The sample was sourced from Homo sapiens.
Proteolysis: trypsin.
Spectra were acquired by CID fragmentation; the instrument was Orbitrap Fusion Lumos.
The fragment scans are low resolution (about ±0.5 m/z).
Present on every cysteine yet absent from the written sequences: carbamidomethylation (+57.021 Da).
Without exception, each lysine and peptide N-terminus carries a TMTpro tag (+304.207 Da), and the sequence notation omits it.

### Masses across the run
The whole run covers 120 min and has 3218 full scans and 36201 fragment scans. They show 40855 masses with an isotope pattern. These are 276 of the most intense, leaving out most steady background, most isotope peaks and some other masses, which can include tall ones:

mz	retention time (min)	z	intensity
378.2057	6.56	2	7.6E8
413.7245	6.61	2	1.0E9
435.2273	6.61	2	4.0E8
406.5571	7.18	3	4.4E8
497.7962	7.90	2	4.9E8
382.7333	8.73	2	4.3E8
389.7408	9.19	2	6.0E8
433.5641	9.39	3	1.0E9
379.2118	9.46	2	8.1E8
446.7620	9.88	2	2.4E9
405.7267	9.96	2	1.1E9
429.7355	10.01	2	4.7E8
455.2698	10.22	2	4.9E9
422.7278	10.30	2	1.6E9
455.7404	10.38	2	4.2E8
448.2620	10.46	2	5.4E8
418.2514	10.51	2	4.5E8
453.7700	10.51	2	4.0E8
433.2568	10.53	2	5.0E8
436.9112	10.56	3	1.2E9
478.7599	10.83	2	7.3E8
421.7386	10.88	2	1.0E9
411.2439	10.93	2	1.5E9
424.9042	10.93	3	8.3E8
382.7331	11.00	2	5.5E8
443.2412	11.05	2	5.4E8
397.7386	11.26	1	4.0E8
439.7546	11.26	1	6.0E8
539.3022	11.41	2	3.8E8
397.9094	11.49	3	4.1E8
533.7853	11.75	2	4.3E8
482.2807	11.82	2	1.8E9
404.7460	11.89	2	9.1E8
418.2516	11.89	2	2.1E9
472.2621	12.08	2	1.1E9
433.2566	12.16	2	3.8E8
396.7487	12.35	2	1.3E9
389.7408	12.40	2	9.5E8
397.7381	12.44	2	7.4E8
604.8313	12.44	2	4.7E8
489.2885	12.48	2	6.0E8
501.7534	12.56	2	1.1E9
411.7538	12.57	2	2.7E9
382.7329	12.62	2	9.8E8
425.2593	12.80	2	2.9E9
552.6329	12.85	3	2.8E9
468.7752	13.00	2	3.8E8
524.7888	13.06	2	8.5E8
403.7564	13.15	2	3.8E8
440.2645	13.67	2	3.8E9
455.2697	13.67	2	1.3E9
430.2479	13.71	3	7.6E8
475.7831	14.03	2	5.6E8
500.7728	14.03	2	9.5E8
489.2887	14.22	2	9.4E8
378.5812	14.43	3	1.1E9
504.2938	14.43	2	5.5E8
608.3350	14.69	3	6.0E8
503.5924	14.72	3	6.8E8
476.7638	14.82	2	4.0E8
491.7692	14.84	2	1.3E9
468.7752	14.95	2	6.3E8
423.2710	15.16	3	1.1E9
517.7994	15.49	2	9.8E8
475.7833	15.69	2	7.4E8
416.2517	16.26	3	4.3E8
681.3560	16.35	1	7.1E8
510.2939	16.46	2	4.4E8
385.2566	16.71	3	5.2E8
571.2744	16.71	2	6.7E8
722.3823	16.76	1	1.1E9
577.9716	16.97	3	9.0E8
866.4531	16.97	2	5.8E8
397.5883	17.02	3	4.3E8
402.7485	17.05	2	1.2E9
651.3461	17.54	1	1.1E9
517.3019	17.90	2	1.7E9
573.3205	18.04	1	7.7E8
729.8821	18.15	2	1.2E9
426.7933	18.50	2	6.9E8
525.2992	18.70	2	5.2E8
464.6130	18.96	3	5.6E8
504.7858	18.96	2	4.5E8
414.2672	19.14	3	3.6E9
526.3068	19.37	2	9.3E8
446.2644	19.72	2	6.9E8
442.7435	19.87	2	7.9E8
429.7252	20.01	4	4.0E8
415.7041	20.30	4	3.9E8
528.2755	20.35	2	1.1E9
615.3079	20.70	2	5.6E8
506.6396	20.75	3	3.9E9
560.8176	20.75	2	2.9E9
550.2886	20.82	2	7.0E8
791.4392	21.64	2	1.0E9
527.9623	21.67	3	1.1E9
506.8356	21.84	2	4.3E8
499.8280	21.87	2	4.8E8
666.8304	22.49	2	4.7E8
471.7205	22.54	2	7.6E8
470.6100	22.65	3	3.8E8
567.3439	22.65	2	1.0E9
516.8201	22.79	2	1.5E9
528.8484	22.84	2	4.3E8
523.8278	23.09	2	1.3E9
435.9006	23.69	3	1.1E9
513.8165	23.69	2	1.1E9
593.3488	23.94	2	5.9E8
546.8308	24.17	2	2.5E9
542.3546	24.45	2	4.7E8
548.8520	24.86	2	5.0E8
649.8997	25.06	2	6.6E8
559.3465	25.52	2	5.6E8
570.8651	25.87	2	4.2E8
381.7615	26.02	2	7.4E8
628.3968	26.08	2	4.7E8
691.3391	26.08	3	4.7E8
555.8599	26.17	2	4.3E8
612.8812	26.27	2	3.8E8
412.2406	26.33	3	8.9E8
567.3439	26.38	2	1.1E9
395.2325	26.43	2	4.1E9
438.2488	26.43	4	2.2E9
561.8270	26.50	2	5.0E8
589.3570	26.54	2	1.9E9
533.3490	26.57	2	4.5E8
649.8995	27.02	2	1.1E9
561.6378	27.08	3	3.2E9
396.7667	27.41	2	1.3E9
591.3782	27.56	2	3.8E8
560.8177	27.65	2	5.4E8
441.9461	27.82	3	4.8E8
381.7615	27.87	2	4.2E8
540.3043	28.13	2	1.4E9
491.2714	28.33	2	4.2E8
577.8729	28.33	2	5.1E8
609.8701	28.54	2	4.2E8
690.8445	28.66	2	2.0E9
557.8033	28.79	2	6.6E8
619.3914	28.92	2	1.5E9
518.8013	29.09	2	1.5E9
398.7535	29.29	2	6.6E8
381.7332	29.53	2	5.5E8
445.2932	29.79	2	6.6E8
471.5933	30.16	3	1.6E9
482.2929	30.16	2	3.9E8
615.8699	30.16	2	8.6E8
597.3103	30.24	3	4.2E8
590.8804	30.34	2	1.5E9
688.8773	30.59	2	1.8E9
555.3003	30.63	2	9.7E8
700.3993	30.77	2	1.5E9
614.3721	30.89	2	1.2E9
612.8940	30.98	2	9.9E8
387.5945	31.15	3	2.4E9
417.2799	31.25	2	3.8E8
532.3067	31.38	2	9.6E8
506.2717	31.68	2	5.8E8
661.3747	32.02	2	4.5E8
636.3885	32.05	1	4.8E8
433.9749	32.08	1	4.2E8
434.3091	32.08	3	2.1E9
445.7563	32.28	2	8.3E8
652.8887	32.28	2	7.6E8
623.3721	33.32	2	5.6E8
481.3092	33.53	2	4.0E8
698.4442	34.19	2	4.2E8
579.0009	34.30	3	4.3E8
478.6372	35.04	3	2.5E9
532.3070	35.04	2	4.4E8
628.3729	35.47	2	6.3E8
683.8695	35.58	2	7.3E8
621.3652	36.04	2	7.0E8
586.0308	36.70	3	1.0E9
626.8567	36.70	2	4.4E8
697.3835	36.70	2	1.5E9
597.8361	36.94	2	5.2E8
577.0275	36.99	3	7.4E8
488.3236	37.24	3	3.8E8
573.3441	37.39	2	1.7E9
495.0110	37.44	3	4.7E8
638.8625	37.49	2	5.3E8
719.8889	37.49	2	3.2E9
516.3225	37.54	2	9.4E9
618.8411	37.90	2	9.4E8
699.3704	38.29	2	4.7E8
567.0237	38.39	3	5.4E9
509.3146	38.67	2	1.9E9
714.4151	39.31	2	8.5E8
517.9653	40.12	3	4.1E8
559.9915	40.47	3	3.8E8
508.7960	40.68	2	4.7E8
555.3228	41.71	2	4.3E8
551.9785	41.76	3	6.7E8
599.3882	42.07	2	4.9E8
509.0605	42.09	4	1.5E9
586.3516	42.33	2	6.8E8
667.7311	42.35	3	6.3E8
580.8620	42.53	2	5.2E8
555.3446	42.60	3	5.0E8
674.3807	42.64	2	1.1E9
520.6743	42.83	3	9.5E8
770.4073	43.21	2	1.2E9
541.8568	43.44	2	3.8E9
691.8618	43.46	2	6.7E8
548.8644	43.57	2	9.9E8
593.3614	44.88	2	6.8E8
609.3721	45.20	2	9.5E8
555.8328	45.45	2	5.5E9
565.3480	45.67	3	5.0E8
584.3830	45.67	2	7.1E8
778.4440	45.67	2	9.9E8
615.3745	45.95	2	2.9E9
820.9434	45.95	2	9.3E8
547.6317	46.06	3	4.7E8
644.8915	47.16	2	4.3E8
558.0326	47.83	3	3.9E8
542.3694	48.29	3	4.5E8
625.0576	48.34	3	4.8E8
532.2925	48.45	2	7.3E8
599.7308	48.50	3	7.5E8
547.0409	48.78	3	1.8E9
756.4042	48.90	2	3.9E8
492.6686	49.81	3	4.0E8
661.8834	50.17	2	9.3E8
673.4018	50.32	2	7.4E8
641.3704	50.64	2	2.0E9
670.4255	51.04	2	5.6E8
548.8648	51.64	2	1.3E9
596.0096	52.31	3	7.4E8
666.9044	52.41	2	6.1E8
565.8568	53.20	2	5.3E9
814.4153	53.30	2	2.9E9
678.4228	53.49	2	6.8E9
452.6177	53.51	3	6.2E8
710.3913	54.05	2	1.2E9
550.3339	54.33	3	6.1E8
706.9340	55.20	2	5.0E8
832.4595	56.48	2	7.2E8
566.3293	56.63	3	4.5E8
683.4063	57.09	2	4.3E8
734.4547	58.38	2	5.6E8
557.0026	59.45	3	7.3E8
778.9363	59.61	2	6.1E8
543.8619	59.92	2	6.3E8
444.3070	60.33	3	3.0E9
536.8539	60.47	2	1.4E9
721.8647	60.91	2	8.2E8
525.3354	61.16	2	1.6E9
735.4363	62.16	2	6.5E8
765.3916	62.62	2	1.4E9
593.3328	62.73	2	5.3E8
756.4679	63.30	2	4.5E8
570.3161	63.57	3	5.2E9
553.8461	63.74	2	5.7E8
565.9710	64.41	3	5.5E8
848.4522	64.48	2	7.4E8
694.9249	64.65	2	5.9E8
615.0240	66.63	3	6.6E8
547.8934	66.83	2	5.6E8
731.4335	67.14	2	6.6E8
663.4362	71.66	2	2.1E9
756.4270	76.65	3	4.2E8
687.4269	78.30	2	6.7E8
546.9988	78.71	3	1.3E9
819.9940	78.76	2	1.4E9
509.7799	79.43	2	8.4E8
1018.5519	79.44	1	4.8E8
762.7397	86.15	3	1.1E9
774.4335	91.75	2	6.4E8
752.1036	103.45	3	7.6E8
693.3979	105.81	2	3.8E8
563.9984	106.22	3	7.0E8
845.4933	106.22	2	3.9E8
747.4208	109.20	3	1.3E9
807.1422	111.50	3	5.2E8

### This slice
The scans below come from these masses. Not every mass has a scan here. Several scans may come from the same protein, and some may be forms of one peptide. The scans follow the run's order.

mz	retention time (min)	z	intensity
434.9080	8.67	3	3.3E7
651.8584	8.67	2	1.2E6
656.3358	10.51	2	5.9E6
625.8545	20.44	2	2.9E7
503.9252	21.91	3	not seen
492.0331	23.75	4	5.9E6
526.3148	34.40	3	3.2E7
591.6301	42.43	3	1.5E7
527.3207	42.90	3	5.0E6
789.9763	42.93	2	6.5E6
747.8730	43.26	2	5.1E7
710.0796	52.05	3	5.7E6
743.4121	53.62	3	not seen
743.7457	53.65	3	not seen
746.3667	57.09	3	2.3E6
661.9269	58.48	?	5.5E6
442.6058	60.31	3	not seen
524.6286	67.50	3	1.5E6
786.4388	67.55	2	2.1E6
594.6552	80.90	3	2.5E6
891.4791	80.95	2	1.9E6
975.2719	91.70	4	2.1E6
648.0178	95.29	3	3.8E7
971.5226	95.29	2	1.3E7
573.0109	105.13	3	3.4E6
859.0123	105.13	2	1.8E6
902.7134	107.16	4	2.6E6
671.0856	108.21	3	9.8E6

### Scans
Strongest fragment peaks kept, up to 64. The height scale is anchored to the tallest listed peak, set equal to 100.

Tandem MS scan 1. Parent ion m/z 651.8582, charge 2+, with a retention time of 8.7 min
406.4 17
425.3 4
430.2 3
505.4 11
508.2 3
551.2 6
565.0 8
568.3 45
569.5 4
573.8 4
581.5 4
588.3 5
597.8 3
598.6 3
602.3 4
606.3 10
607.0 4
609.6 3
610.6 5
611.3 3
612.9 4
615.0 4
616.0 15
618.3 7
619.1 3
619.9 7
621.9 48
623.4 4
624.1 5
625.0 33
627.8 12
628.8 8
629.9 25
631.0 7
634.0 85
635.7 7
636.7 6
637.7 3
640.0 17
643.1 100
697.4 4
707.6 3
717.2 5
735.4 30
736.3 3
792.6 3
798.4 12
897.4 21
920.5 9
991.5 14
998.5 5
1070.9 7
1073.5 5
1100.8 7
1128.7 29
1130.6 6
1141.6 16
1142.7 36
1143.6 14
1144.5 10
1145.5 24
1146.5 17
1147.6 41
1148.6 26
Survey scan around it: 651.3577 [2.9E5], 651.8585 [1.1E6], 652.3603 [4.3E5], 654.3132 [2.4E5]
Potential peptides: {"TVTEGGAAHR": "near certain, 99%"}
Source protein: Neurabin-2 (PPP1R9B, Q96SB3)
Marked peaks:
m/z 643.1: precursor-H2O++
m/z 568.3: y6+
m/z 735.4: b4+
m/z 1128.7: b9+
m/z 897.4: y9+
m/z 406.4: b1+
m/z 991.5: b8+
m/z 798.4: y8+
m/z 505.4: b2+
m/z 606.3: b3+
m/z 920.5: b7+
m/z 551.2: y6-NH3+
m/z 588.3: b3-H2O+
m/z 697.4: y7+
m/z 569.5: y6+ 13C
m/z 792.6: b5+
m/z 707.6: a4+
m/z 736.3: b4+ 13C

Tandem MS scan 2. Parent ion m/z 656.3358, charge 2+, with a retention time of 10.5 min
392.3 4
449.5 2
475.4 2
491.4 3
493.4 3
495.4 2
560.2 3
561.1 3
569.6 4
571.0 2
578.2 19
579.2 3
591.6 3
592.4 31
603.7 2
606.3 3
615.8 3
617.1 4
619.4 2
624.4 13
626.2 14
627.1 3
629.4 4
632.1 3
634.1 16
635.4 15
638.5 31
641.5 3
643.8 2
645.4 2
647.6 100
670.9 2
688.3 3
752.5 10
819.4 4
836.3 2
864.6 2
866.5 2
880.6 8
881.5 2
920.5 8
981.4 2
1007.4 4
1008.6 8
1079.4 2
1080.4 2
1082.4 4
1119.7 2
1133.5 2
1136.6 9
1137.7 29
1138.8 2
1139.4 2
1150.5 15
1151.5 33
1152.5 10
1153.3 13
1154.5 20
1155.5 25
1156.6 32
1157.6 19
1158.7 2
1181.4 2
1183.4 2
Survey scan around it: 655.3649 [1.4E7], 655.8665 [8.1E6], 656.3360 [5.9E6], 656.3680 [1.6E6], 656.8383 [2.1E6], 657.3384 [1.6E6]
Potential peptides: {"STMQQQER": "near certain, 99%"}
Source protein: RB1-inducible coiled-coil protein 1 (RB1CC1, Q8TDY2)
Marked peaks:
m/z 647.6: precursor-H2O++
m/z 1137.7: b7+
m/z 624.4: b3+
m/z 752.5: b4+
m/z 1008.6: b6+
m/z 880.6: b5+
m/z 920.5: y7+
m/z 392.3: b1+
m/z 819.4: y6+
m/z 688.3: y5+
m/z 493.4: b2+
m/z 475.4: b2-H2O+
m/z 1119.7: b7-H2O+
m/z 1138.8: b7+ 13C
m/z 881.5: b5+ 13C

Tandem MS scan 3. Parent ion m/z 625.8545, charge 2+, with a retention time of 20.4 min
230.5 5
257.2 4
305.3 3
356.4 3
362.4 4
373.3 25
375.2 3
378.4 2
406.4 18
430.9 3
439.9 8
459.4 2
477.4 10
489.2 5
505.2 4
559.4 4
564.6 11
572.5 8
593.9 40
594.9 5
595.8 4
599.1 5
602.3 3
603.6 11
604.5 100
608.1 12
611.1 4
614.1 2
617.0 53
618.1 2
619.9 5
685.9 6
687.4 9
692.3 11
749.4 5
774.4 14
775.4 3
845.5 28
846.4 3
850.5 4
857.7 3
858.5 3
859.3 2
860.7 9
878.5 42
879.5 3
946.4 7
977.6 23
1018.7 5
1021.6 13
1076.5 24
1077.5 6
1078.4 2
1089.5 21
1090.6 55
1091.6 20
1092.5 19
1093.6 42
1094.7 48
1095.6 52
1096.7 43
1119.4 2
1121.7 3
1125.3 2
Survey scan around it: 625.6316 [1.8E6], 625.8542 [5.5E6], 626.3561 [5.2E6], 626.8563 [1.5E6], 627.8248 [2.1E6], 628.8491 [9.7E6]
Potential peptides: {"TASGAGEVVR": "near certain, 99%"}
Source protein: DNA-binding protein inhibitor ID-1 (ID1, P41134)
Marked peaks:
m/z 617.0: precursor-H2O++
m/z 878.5: b7+
m/z 845.5: y9+
m/z 373.3: y3+
m/z 1076.5: b9+
m/z 977.6: b8+
m/z 406.4: b1+
m/z 774.4: y8+
m/z 692.3: b5+
m/z 477.4: b2+
m/z 687.4: y7+
m/z 1077.5: b9+ 13C
m/z 749.4: b6+
m/z 559.4: y5+
m/z 850.5: a7+
m/z 257.2: y2-NH3+
m/z 879.5: b7+ 13C
m/z 356.4: y3-NH3+
m/z 846.4: y9+ 13C
m/z 775.4: y8+ 13C
m/z 459.4: b2-H2O+
m/z 378.4: a1+

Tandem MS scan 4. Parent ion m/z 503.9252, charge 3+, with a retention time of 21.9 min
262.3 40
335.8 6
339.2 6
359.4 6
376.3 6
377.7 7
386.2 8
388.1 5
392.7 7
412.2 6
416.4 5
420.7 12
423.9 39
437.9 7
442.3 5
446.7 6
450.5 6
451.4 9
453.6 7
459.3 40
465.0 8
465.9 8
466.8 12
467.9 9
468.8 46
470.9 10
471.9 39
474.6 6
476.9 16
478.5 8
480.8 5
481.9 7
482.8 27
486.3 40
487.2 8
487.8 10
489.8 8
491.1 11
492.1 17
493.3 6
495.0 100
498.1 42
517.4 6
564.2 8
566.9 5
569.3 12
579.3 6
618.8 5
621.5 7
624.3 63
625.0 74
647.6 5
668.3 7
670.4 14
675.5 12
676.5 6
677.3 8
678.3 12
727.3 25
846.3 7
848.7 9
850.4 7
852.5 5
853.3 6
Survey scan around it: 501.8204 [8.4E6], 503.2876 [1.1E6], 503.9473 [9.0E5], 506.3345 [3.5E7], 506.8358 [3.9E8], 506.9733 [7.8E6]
Potential peptides: {"DGSYLTQHER": "very likely, 95%"}
Source protein: Zinc finger protein 329 (ZNF329, Q86UD4)
Marked peaks:
m/z 498.1: precursor-H2O+++
m/z 262.3: y6+++
m/z 459.3: b2-H2O+
m/z 727.3: b4+
m/z 670.4: y5+
m/z 420.7: b5++
m/z 569.3: y4+
m/z 564.2: b3+
m/z 668.3: b9++
m/z 335.8: y5++
m/z 517.4: y8++

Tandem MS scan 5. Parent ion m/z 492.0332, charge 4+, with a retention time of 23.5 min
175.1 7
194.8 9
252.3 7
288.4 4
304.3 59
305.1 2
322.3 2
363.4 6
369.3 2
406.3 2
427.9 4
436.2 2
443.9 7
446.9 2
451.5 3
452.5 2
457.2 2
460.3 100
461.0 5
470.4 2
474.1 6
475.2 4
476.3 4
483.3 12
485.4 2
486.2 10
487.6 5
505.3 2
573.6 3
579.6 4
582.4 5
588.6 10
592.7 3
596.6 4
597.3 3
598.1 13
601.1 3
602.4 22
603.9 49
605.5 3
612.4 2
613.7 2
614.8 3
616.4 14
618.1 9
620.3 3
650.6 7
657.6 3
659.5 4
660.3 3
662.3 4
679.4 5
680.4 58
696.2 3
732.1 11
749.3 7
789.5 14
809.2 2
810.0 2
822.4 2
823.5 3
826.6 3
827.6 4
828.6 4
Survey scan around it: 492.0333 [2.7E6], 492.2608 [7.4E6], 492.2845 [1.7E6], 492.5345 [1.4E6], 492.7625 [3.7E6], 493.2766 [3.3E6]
Potential peptides: {"KGPGAGSALDDGRR": "very likely, 90%"}
Source protein: AP-2 complex subunit alpha-1 (AP2A1, O95782)
Marked peaks:
m/z 789.5: b11++
m/z 732.1: b10++
m/z 486.2: y4-NH3+
m/z 194.8: y3++
m/z 618.1: b8++ or y5+
m/z 175.1: y1+

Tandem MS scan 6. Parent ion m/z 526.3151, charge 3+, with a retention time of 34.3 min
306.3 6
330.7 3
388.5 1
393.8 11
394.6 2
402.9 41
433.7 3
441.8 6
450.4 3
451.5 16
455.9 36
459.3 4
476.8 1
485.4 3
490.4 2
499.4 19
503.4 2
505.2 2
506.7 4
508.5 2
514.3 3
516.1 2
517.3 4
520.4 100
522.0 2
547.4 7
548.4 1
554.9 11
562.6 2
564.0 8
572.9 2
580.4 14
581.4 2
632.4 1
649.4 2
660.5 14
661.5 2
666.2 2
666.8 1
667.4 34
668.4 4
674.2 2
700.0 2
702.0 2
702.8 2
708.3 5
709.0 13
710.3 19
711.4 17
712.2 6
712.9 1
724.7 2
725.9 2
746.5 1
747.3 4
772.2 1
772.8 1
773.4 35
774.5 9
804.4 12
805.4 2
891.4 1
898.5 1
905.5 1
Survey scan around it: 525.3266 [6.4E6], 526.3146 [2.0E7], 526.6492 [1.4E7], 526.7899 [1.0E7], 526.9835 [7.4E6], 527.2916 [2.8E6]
Potential peptides: {"QNLLHSEK": "near certain, 99%"}
Source protein: Protein phosphatase 1 regulatory subunit 12A (PPP1R12A, O14974)
Marked peaks:
m/z 520.4: precursor-H2O+++
m/z 402.9: y4++
m/z 455.9: b5++
m/z 773.4: b4+
m/z 667.4: y3+
m/z 499.4: b6++
m/z 451.5: y1+
m/z 660.5: b3+
m/z 580.4: y2+
m/z 804.4: y4+
m/z 554.9: b7-H2O++
m/z 393.8: y4-H2O++
m/z 774.5: b4+ 13C
m/z 564.0: b7++ or y7-H2O++
m/z 547.4: b2+
m/z 459.3: y5++
m/z 668.4: y3+ 13C
m/z 516.1: y6++
m/z 572.9: y7++
m/z 581.4: y2+ 13C
m/z 661.5: b3+ 13C
m/z 805.4: y4+ 13C
m/z 548.4: b2+ 13C

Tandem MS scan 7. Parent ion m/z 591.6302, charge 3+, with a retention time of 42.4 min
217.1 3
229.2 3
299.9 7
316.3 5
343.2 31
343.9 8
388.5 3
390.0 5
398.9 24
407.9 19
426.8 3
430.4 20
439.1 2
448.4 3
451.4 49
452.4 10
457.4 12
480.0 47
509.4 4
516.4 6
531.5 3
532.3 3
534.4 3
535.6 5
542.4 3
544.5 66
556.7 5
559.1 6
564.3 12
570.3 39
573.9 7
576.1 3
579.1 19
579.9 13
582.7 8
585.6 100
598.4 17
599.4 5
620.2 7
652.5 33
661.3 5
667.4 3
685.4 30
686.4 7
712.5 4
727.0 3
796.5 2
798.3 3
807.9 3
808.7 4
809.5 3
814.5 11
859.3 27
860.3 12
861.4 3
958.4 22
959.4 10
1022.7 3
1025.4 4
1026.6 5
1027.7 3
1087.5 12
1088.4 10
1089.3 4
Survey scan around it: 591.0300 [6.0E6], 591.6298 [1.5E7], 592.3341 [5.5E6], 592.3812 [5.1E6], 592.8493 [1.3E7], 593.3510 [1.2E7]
Potential peptides: unidentified

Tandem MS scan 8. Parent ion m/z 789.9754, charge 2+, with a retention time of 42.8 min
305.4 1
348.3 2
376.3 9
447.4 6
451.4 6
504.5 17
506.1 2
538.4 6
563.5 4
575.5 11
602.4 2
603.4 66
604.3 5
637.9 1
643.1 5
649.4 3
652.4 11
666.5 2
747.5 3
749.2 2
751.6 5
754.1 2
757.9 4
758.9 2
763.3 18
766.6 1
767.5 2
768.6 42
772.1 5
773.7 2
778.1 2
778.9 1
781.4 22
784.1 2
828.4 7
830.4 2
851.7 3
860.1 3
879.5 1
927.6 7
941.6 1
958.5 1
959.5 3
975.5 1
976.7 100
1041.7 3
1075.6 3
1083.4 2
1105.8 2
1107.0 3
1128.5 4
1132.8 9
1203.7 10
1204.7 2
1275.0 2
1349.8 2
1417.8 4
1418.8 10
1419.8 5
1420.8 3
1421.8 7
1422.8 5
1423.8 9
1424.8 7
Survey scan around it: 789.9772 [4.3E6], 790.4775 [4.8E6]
Potential peptides: {"AAGVPQVNSK": "near certain, 99%"}
Source protein: Neurabin-2 (PPP1R9B, Q96SB3)
Marked peaks:
m/z 976.7: y6+
m/z 603.4: b4+
m/z 781.4: precursor-H2O++
m/z 504.5: b3+
m/z 652.4: y3+
m/z 575.5: a4+
m/z 1203.7: y9+
m/z 376.3: b1+
m/z 1132.8: y8+
m/z 927.6: b7+
m/z 828.4: b6+
m/z 451.4: y1+
m/z 447.4: b2+
m/z 538.4: y2+
m/z 751.6: y4+
m/z 604.3: b4+ 13C
m/z 1041.7: b8+
m/z 1204.7: y9+ 13C
m/z 348.3: a1+

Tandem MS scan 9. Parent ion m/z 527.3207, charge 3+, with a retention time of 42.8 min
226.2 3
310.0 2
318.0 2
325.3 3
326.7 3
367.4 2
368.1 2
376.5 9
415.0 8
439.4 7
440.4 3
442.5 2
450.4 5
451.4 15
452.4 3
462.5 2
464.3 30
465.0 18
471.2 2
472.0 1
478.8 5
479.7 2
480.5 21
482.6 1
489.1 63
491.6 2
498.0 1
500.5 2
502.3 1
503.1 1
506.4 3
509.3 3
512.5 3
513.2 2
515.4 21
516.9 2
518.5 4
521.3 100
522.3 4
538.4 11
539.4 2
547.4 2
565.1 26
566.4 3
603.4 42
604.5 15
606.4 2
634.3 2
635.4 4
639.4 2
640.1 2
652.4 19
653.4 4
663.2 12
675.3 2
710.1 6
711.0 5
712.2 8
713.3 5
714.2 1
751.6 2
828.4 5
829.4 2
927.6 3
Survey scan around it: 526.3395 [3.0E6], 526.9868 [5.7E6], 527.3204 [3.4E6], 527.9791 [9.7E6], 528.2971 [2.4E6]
Potential peptides: {"AAGVPQVNSK as its M+1 isotope": "near certain, 99%"}
Source protein: Neurabin-2 (PPP1R9B, Q96SB3)
Marked peaks:
m/z 489.1: y6++
m/z 603.4: b4+
m/z 464.3: b7++
m/z 565.1: b9++
m/z 652.4: y3+
m/z 604.5: b4+ 13C
m/z 451.4: y1+
m/z 538.4: y2+
m/z 376.5: y4++
m/z 415.0: b6++
m/z 653.4: y3+ 13C
m/z 635.4: y3-NH3+
m/z 226.2: y1++
m/z 452.4: y1+ 13C
m/z 326.7: y3++
m/z 927.6: b7+
m/z 751.6: y4+
m/z 539.4: y2+ 13C

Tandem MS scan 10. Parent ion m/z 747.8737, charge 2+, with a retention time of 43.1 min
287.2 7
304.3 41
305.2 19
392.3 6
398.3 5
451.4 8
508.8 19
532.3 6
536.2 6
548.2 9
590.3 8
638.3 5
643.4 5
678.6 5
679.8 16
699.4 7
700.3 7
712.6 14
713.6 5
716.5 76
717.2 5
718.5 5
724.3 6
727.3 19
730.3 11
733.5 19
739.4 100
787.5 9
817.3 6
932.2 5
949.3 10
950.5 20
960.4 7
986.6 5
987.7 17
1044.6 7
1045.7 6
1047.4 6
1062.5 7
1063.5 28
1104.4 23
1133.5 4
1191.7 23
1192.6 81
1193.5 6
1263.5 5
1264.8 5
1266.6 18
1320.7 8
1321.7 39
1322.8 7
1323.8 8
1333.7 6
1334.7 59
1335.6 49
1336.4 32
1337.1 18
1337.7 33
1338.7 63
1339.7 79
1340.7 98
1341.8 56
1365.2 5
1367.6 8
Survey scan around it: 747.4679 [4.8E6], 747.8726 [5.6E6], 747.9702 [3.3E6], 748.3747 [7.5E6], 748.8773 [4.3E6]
Potential peptides: {"SGSYSYLEER": "likely, 75%", "something unlisted": "long shot, 25%"}
Source protein: Protein phosphatase 1 regulatory subunit 12A (PPP1R12A, O14974), if the peptide is right
Marked peaks:
m/z 304.3: y2+
m/z 1191.7: b8+
m/z 949.3: b6+
m/z 1320.7: b9+
m/z 1044.6: b7-H2O+
m/z 1062.5: b7+
m/z 699.4: b4+
m/z 287.2: y2-NH3+
m/z 536.2: b3+
m/z 1045.7: b7-H2O+ 13C
m/z 392.3: b1+

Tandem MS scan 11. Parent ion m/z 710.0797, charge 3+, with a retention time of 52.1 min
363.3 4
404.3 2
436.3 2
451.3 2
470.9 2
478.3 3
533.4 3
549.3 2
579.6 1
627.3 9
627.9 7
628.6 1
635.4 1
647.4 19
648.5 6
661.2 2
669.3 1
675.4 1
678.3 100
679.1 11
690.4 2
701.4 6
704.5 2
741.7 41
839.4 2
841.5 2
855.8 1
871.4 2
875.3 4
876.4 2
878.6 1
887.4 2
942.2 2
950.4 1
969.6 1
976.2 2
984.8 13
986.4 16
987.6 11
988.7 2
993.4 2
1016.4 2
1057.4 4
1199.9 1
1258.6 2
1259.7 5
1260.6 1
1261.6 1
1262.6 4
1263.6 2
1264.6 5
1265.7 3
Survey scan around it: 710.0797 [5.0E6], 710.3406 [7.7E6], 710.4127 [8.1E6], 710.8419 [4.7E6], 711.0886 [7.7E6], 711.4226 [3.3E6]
Potential peptides: {"NLDPMPSEGKK": "near certain, 98%"}
Source protein: Glucose-6-phosphate exchanger SLC37A4 (SLC37A4, O43826)
Marked peaks:
m/z 741.7: y8++
m/z 647.4: b3+
m/z 627.3: y6++
m/z 648.5: b3+ 13C
m/z 875.3: b5+
m/z 876.4: b5+ 13C
m/z 470.9: y3++

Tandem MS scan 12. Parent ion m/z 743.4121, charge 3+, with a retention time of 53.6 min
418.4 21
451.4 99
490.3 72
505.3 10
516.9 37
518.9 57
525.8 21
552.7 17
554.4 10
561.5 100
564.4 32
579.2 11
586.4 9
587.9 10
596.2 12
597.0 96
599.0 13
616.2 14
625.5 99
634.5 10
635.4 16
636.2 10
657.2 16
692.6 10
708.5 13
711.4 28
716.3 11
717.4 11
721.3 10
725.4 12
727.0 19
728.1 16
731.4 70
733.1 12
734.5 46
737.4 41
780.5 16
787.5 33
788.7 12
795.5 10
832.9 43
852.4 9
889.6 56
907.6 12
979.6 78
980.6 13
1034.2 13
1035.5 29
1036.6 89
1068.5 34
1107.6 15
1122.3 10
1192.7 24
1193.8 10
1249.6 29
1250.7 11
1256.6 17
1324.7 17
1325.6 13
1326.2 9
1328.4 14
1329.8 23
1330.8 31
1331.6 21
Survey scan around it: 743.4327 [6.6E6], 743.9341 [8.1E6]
Potential peptides: {"VASGSTATAAAGPSCALK": "near certain, 99%"}
Source protein: DNA-binding protein inhibitor ID-1 (ID1, P41134)
Marked peaks:
m/z 561.5: b10++
m/z 451.4: y1+
m/z 625.5: y10++ or b12++
m/z 597.0: b11++
m/z 1036.6: y7+
m/z 979.6: y6+ or b8+
m/z 490.3: y6++ or b8++
m/z 518.9: y7++
m/z 889.6: b17++
m/z 832.9: b16++
m/z 737.4: precursor-H2O+++
m/z 516.9: b9-H2O++
m/z 564.4: y2+
m/z 1249.6: y10+ or b12+
m/z 711.4: y12++
m/z 1192.7: b11+
m/z 525.8: b9++
m/z 635.4: y3+
m/z 1107.6: y8+
m/z 708.5: b14-H2O++
m/z 717.4: b14++
m/z 554.4: y8++
m/z 587.9: b11-H2O++
m/z 795.5: y4+
m/z 1193.8: b11+ 13C

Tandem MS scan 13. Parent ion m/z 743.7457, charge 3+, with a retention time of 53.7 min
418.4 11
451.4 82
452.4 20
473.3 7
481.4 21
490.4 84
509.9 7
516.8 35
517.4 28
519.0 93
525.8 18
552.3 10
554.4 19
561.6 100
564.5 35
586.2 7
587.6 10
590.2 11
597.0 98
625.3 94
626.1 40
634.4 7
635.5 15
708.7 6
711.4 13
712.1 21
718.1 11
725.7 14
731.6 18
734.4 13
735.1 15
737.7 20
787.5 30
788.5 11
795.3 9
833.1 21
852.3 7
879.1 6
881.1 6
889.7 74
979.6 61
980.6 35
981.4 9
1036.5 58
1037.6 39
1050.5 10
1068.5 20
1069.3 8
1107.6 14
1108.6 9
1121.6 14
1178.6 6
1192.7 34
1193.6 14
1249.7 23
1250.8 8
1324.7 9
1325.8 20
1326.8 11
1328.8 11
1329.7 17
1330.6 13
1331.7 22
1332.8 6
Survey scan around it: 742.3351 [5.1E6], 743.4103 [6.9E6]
Potential peptides: {"VASGSTATAAAGPSCALK as its M+1 isotope": "near certain, 99%"}
Source protein: DNA-binding protein inhibitor ID-1 (ID1, P41134)
Marked peaks:
m/z 561.6: b10++
m/z 597.0: b11++
m/z 625.3: y10++ or b12++
m/z 519.0: y7++
m/z 490.4: y6++ or b8++
m/z 451.4: y1+
m/z 889.7: b17++
m/z 979.6: y6+ or b8+
m/z 1036.5: y7+
m/z 1037.6: y7+ 13C
m/z 564.5: y2+
m/z 516.8: b9-H2O++
m/z 1192.7: b11+
m/z 1249.7: y10+ or b12+
m/z 833.1: b16++
m/z 737.7: precursor-H2O+++
m/z 452.4: y1+ 13C
m/z 554.4: y8++
m/z 525.8: b9++
m/z 635.5: y3+
m/z 1107.6: y8+
m/z 1121.6: b10+
m/z 1193.6: b11+ 13C
m/z 711.4: y12++
m/z 1328.8: b13-H2O+
m/z 590.2: y9++
m/z 1050.5: b9+
m/z 552.3: b10-H2O++
m/z 1108.6: y8+ 13C
m/z 1178.6: y9+
m/z 708.7: b14-H2O++

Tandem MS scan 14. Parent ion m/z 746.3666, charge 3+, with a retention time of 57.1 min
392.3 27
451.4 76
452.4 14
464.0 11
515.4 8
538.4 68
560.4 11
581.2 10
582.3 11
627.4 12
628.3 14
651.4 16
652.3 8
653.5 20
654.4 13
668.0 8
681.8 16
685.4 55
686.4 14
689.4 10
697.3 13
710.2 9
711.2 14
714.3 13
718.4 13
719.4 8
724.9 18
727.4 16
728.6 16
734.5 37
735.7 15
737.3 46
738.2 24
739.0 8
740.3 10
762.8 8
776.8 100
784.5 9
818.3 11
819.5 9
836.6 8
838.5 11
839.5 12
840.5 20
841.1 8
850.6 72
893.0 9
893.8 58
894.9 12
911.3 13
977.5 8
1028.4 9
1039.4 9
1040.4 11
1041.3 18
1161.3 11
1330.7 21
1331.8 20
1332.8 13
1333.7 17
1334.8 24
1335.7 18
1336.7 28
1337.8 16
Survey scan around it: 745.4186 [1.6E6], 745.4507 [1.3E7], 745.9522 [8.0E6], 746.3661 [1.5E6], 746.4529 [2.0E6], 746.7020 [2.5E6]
Potential peptides: {"SPAEEGSSDCEVFSK": "near certain, 99%"}
Source protein: Heat shock 70 kDa protein 4 (HSPA4, P34932)
Marked peaks:
m/z 776.8: b12++
m/z 451.4: y1+
m/z 850.6: b13++
m/z 538.4: y2+
m/z 893.8: b14++
m/z 685.4: y3+
m/z 392.3: b1+
m/z 727.4: b11++
m/z 681.8: y9++
m/z 686.4: y3+ 13C
m/z 452.4: y1+ 13C
m/z 718.4: b11-H2O++
m/z 839.5: y12++
m/z 818.3: b5+
m/z 560.4: b3+
m/z 689.4: b4+
m/z 784.5: y4+

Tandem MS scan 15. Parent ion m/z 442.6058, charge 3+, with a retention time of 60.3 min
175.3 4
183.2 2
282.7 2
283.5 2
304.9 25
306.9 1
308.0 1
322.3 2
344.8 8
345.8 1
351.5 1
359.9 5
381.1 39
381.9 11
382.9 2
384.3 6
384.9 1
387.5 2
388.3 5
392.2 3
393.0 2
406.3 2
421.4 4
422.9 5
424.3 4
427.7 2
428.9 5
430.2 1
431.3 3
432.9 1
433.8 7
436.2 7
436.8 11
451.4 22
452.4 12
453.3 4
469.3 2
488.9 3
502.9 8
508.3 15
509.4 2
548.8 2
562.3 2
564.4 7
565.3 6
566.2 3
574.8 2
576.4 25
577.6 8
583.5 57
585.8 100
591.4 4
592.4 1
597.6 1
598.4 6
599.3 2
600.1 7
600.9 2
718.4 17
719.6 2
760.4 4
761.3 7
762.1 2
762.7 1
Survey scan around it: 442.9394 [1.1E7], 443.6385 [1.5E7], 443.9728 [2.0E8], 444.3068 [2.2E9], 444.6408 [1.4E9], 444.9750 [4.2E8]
Potential peptides: {"FRPISVFR": "near certain, 99%"}
Source protein: DDB1- and CUL4-associated factor 1 (DCAF1, Q9Y4B6)
Marked peaks:
m/z 304.9: b2++
m/z 576.4: b7++
m/z 718.4: y6+
m/z 508.3: y4+
m/z 436.8: precursor-H2O+++
m/z 502.9: b6++
m/z 359.9: y6++
m/z 175.3: y1+
m/z 424.3: a1+
m/z 591.4: b2-NH3+
m/z 421.4: y3+
m/z 719.6: y6+ 13C
m/z 509.4: y4+ 13C
m/z 592.4: b2-NH3+ 13C

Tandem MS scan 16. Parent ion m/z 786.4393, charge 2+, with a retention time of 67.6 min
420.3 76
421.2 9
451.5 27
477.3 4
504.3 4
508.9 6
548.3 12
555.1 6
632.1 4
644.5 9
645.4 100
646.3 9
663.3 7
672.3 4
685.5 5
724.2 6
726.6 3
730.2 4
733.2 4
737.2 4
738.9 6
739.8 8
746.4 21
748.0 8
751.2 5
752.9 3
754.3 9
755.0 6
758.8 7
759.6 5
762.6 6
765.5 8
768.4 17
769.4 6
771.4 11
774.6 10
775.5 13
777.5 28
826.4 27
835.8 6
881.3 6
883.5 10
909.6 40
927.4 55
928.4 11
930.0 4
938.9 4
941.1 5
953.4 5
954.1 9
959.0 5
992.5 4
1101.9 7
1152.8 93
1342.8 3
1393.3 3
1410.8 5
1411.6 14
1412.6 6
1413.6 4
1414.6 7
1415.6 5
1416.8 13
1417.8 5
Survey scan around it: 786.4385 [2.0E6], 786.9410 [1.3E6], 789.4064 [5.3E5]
Potential peptides: {"N[+0.9840]GWYTPPK": "near certain, 99%"}
Source protein: Ubiquitin-conjugating enzyme E2 Q1 (UBE2Q1, Q7Z7E8) (or a close relative)
Marked peaks:
m/z 645.4: y3+
m/z 1152.8: y7+
m/z 420.3: b1+
m/z 927.4: b5+
m/z 909.6: y5+
m/z 777.5: precursor-H2O++
m/z 826.4: b4+
m/z 451.5: y1+
m/z 746.4: y4+
m/z 548.3: y2+
m/z 928.4: b5+ 13C
m/z 421.2: b1+ 13C
m/z 663.3: b3+
m/z 477.3: b2+

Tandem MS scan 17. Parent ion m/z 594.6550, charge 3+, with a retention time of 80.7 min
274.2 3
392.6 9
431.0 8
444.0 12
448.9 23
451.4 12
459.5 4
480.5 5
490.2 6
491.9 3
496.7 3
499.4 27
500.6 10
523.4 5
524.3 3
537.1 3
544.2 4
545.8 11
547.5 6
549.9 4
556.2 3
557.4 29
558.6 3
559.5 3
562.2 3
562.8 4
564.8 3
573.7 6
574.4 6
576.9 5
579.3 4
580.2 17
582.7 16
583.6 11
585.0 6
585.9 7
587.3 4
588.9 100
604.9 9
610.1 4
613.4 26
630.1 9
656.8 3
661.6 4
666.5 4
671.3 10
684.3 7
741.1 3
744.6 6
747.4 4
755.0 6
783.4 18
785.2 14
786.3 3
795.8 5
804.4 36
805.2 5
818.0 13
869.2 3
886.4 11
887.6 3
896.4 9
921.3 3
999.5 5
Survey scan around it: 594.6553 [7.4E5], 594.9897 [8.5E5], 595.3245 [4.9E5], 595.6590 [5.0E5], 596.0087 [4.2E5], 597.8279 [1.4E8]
Potential peptides: {"SEYVITNNPWVR": "near certain, 99%"}
Source protein: NBAS subunit of NRZ tethering complex (NBAS, A2RRP1)
Marked peaks:
m/z 588.9: precursor-H2O+++
m/z 804.4: b11++
m/z 557.4: y4+
m/z 499.4: b6++
m/z 613.4: b8++
m/z 448.9: b5++
m/z 783.4: b4+
m/z 785.2: y6+
m/z 444.0: y7++
m/z 886.4: y7+
m/z 671.3: y5+
m/z 896.4: b5+
m/z 684.3: b3+
m/z 999.5: y8+
m/z 549.9: y9++
m/z 558.6: y4+ 13C
m/z 887.6: y7+ 13C
m/z 556.2: b7++
m/z 274.2: y2+
m/z 786.3: y6+ 13C

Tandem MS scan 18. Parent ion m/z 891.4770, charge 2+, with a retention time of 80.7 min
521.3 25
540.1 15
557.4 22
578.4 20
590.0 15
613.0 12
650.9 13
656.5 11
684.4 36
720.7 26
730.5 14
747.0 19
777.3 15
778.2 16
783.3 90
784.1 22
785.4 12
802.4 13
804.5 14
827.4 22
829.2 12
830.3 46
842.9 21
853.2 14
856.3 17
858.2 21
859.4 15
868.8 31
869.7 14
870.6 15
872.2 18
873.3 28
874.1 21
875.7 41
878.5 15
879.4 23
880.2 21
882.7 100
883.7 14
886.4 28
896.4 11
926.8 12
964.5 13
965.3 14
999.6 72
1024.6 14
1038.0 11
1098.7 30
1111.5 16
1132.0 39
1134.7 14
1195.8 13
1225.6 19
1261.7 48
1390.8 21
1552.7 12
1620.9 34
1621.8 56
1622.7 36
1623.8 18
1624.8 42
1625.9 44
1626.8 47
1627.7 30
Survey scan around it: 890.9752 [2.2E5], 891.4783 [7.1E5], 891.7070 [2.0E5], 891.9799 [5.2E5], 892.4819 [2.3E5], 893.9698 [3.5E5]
Same neutral mass as scan 17, in a different charge state and at about the same time. The peaks in common include that scan's b3+, b4+, b5+, y4+, y6+, y7+ and y8+.
Potential peptides: {"SEYVITNNPWVR": "near certain, 99%"}
Source protein: NBAS subunit of NRZ tethering complex (NBAS, A2RRP1)
Marked peaks:
m/z 882.7: precursor-H2O++
m/z 783.3: b4+
m/z 999.6: y8+
m/z 1261.7: y10+
m/z 684.4: b3+
m/z 1098.7: y9+
m/z 886.4: y7+
m/z 521.3: b2+
m/z 784.1: b4+ 13C
m/z 557.4: y4+
m/z 1390.8: y11+
m/z 1225.6: b8+
m/z 878.5: b5-H2O+
m/z 785.4: y6+
m/z 896.4: b5+
m/z 656.5: a3+

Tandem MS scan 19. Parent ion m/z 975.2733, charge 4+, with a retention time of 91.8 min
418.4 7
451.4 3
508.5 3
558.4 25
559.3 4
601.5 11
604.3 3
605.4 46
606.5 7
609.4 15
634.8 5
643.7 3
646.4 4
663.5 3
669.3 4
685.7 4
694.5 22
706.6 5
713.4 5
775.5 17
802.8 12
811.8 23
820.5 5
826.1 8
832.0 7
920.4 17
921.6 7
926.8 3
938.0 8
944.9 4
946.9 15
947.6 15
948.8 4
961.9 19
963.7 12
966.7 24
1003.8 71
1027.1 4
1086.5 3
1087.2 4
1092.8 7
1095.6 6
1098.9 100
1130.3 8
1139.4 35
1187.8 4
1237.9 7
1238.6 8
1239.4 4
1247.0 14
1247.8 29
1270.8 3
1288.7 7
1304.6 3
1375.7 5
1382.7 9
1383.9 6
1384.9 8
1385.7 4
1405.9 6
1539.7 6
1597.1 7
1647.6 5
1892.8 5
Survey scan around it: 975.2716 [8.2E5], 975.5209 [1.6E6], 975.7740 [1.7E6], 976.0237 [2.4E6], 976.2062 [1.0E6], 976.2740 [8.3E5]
Potential peptides: {"GTDDLNPVTSTPAKPSSPPPEFSFNTPGK": "near certain, 99%"}
Source protein: Zinc transporter 6 (SLC30A6, Q6NXT4)
Marked peaks:
m/z 1003.8: b14++
m/z 605.4: y3+
m/z 1139.4: b17++
m/z 811.8: y12++
m/z 920.4: b6+
m/z 946.9: y15++
m/z 609.4: b9++
m/z 1247.0: y18++
m/z 601.5: y8++
m/z 1382.7: y21-H2O++
m/z 826.1: y18-H2O+++
m/z 938.0: y15-H2O++
m/z 1130.3: b17-H2O++
m/z 1288.7: y19-H2O++
m/z 832.0: y18+++
m/z 921.6: b6+ 13C
m/z 606.5: y3+ 13C
m/z 1597.1: b25++
m/z 1539.7: b24++
m/z 1095.6: b16++
m/z 1647.6: b26++
m/z 820.5: y5+
m/z 1892.8: y15+
m/z 706.6: y4+
m/z 1187.8: b18++
m/z 1304.6: b10+
m/z 451.4: y1+
m/z 508.5: y2+

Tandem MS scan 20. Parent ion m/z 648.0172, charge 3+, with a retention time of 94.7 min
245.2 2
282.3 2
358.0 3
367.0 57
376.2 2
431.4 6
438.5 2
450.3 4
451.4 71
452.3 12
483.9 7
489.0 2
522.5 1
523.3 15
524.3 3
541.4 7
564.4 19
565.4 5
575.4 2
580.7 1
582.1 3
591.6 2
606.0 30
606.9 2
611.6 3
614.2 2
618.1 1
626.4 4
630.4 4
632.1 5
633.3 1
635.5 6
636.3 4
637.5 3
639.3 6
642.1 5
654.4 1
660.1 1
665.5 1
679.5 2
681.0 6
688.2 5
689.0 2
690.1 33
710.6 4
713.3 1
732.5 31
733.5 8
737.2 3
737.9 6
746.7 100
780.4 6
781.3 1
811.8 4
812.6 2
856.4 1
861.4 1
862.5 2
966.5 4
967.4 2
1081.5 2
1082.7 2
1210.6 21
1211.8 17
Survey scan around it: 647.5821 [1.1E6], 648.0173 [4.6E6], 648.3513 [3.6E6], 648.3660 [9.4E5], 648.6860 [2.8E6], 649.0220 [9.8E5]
Potential peptides: {"AFPCWDEPAIK": "near certain, 99%"}
Source protein: Puromycin-sensitive aminopeptidase (NPEPPS, P55786)
Marked peaks:
m/z 746.7: b10++
m/z 451.4: y1+
m/z 367.0: y4++
m/z 690.1: b9++
m/z 732.5: y4+
m/z 606.0: b7++
m/z 1210.6: b7+
m/z 564.4: y2+
m/z 523.3: b2+
m/z 452.3: y1+ 13C
m/z 733.5: y4+ 13C
m/z 541.4: b6++
m/z 483.9: b5++
m/z 681.0: b9-H2O++
m/z 635.5: y3+
m/z 431.4: y5++
m/z 780.4: b4+
m/z 565.4: y2+ 13C
m/z 966.5: b5+
m/z 710.6: y9++
m/z 582.1: y7++
m/z 524.3: b2+ 13C
m/z 1081.5: b6+
m/z 376.2: b1+
m/z 967.4: b5+ 13C
m/z 781.3: b4+ 13C

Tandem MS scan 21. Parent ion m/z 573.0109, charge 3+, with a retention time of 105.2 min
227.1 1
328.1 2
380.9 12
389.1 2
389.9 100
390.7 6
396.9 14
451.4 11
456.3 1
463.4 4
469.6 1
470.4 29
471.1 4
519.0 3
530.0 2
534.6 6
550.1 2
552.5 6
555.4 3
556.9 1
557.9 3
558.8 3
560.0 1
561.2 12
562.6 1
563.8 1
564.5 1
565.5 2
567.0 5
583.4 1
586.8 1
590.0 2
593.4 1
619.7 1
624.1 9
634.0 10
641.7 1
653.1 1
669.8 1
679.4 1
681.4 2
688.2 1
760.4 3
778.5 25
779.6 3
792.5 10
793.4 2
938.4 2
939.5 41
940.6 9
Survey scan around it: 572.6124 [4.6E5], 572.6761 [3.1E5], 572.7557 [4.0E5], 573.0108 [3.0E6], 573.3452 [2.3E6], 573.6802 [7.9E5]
Potential peptides: {"FINLFPETK": "near certain, 99%"}
Source protein: AP-2 complex subunit alpha-1 (AP2A1, O95782)
Marked peaks:
m/z 389.9: y4++
m/z 939.5: b5+
m/z 470.4: b5++
m/z 778.5: y4+
m/z 396.9: b4++
m/z 380.9: y4-H2O++
m/z 451.4: y1+
m/z 634.0: b8++
m/z 792.5: b4+
m/z 940.6: b5+ 13C
m/z 552.5: y2+
m/z 567.0: precursor-H2O+++
m/z 463.4: y5++
m/z 519.0: b6++
m/z 779.6: y4+ 13C
m/z 760.4: y4-H2O+
m/z 681.4: y3+
m/z 793.4: b4+ 13C

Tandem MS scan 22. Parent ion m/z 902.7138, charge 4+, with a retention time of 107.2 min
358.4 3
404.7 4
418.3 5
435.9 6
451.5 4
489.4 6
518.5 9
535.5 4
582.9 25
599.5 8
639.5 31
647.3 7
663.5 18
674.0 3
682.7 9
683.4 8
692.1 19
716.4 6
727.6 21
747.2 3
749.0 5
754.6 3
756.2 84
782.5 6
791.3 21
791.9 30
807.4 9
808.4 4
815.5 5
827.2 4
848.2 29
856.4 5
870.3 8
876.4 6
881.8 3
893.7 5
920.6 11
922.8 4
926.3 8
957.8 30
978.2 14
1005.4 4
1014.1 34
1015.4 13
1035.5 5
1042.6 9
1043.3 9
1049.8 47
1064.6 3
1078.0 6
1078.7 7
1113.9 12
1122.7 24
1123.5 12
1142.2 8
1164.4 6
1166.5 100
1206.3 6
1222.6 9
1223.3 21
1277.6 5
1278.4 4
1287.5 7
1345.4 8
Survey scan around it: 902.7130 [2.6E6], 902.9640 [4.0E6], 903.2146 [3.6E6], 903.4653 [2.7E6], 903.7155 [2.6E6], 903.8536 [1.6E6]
Potential peptides: {"IASACLDELSCEFLLAGAGGAGAGAAPGPHLPPR": "near certain, 99%"}
Source protein: Ubiquitin-conjugating enzyme E2 Q1 (UBE2Q1, Q7Z7E8)
Marked peaks:
m/z 1166.5: y25++
m/z 756.2: y18++
m/z 1049.8: b16++
m/z 1014.1: b15++
m/z 639.5: b9++
m/z 957.8: b14++
m/z 848.2: y20++
m/z 582.9: b8++
m/z 1122.7: y24++ or y12-H2O+
m/z 791.3: y19++
m/z 727.6: y17++
m/z 692.1: y16++
m/z 663.5: y15++
m/z 978.2: y22++
m/z 1113.9: b18++ or y24-H2O++
m/z 920.6: b6+
m/z 807.4: b5+
m/z 1222.6: y26++
m/z 518.5: b7++
m/z 1042.6: y23++
m/z 599.5: y13++
m/z 1142.2: b19++
m/z 870.3: y8+
m/z 647.3: b4+
m/z 1287.5: y27++
m/z 1206.3: b21++
m/z 489.4: b2+
m/z 1078.0: b17++
m/z 716.4: y6+
m/z 435.9: y8++
m/z 418.3: b1+
m/z 1277.6: b9+
m/z 1035.5: b7+
m/z 535.5: y11++
m/z 1278.4: b9+ 13C
m/z 808.4: b5+ 13C

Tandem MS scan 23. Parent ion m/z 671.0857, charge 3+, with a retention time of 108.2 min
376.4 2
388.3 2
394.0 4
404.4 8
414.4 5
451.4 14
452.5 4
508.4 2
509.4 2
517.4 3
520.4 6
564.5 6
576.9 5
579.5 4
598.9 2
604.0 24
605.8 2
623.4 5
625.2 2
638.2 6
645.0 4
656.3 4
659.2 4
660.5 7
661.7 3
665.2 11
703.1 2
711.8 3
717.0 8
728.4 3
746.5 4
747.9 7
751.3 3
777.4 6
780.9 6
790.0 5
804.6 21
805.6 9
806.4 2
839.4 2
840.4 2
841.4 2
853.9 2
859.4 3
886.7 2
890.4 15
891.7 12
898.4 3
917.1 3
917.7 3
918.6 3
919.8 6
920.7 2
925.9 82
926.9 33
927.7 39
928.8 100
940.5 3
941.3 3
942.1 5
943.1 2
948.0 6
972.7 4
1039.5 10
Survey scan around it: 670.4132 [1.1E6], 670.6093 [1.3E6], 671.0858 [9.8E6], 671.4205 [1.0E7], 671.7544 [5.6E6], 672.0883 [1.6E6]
Potential peptides: {"VLGATLLPDLIQK, carrying a sodium ion in place of a proton (+21.982 Da) at an undetermined site": "very likely, 90%"}
Source protein: Puromycin-sensitive aminopeptidase (NPEPPS, P55786)
Marked peaks:
m/z 604.0: b9++
m/z 804.6: y12++
m/z 451.4: y1+
m/z 665.2: precursor-H2O+++
m/z 1039.5: y6+
m/z 805.6: y4+
m/z 404.4: b1+
m/z 717.0: b11++
m/z 660.5: b10++
m/z 520.4: y6++
m/z 576.9: y7++
m/z 972.7: b7+
m/z 452.5: y1+ 13C
m/z 746.5: b5+
m/z 579.5: y2+
m/z 517.4: b2+

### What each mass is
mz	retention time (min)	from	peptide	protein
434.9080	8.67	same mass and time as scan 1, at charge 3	TVTEGGAAHR	PPP1R9B
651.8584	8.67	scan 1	TVTEGGAAHR	PPP1R9B
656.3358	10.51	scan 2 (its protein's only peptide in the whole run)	STMQQQER	RB1CC1 (rests on one peptide)
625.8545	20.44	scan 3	TASGAGEVVR	ID1
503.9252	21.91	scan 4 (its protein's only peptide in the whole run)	DGSYLTQHER	ZNF329 (rests on one peptide)
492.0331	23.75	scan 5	KGPGAGSALDDGRR	AP2A1
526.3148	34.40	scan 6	QNLLHSEK	PPP1R12A
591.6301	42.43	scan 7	not assigned	-
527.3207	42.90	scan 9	AAGVPQVNSK as its M+1 isotope	PPP1R9B
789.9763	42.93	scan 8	AAGVPQVNSK	PPP1R9B
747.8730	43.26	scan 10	SGSYSYLEER (uncertain)	PPP1R12A, if the peptide is right
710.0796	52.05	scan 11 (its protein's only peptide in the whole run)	NLDPMPSEGKK	SLC37A4 (rests on one peptide)
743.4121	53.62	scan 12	VASGSTATAAAGPSCALK	ID1
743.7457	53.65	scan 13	VASGSTATAAAGPSCALK as its M+1 isotope	ID1
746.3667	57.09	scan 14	SPAEEGSSDCEVFSK	HSPA4
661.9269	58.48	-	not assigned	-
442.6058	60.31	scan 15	FRPISVFR	DCAF1
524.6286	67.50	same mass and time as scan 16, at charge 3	N[+0.9840]GWYTPPK	UBE2Q1 (or a close relative)
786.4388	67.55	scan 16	N[+0.9840]GWYTPPK	UBE2Q1 (or a close relative)
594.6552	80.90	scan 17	SEYVITNNPWVR	NBAS
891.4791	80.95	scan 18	SEYVITNNPWVR	NBAS
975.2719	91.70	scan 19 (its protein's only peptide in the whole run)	GTDDLNPVTSTPAKPSSPPPEFSFNTPGK	SLC30A6 (rests on one peptide)
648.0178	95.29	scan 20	AFPCWDEPAIK	NPEPPS
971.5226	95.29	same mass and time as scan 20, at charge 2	AFPCWDEPAIK	NPEPPS
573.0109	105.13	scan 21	FINLFPETK	AP2A1
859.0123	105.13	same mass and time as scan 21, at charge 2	FINLFPETK	AP2A1
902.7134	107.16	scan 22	IASACLDELSCEFLLAGAGGAGAGAAPGPHLPPR	UBE2Q1
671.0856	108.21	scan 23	VLGATLLPDLIQK + a sodium ion in place of a proton (+21.982 Da) (site open)	NPEPPS

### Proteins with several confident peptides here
- Scans 1, 8 and 9: 2 peptides of Neurabin-2 (PPP1R9B, Q96SB3). These scans cover residues 233-242 and 530-539 of its 817 residues.
- Scans 3, 12 and 13: 2 peptides of DNA-binding protein inhibitor ID-1 (ID1, P41134). These scans cover residues 3-20 and 24-33 of its 155 residues.
- Scans 5 and 21: 2 peptides of AP-2 complex subunit alpha-1 (AP2A1, O95782). These scans cover residues 548-556 and 620-633 of its 977 residues.
- Scans 16 and 22: 2 peptides of Ubiquitin-conjugating enzyme E2 Q1 (UBE2Q1, Q7Z7E8). These scans cover residues 61-94 and 412-419 of its 422 residues. 1 of the peptides could also come from a close relative.
- Scans 20 and 23: 2 peptides of Puromycin-sensitive aminopeptidase (NPEPPS, P55786). These scans cover residues 187-197 and 782-794 of its 919 residues.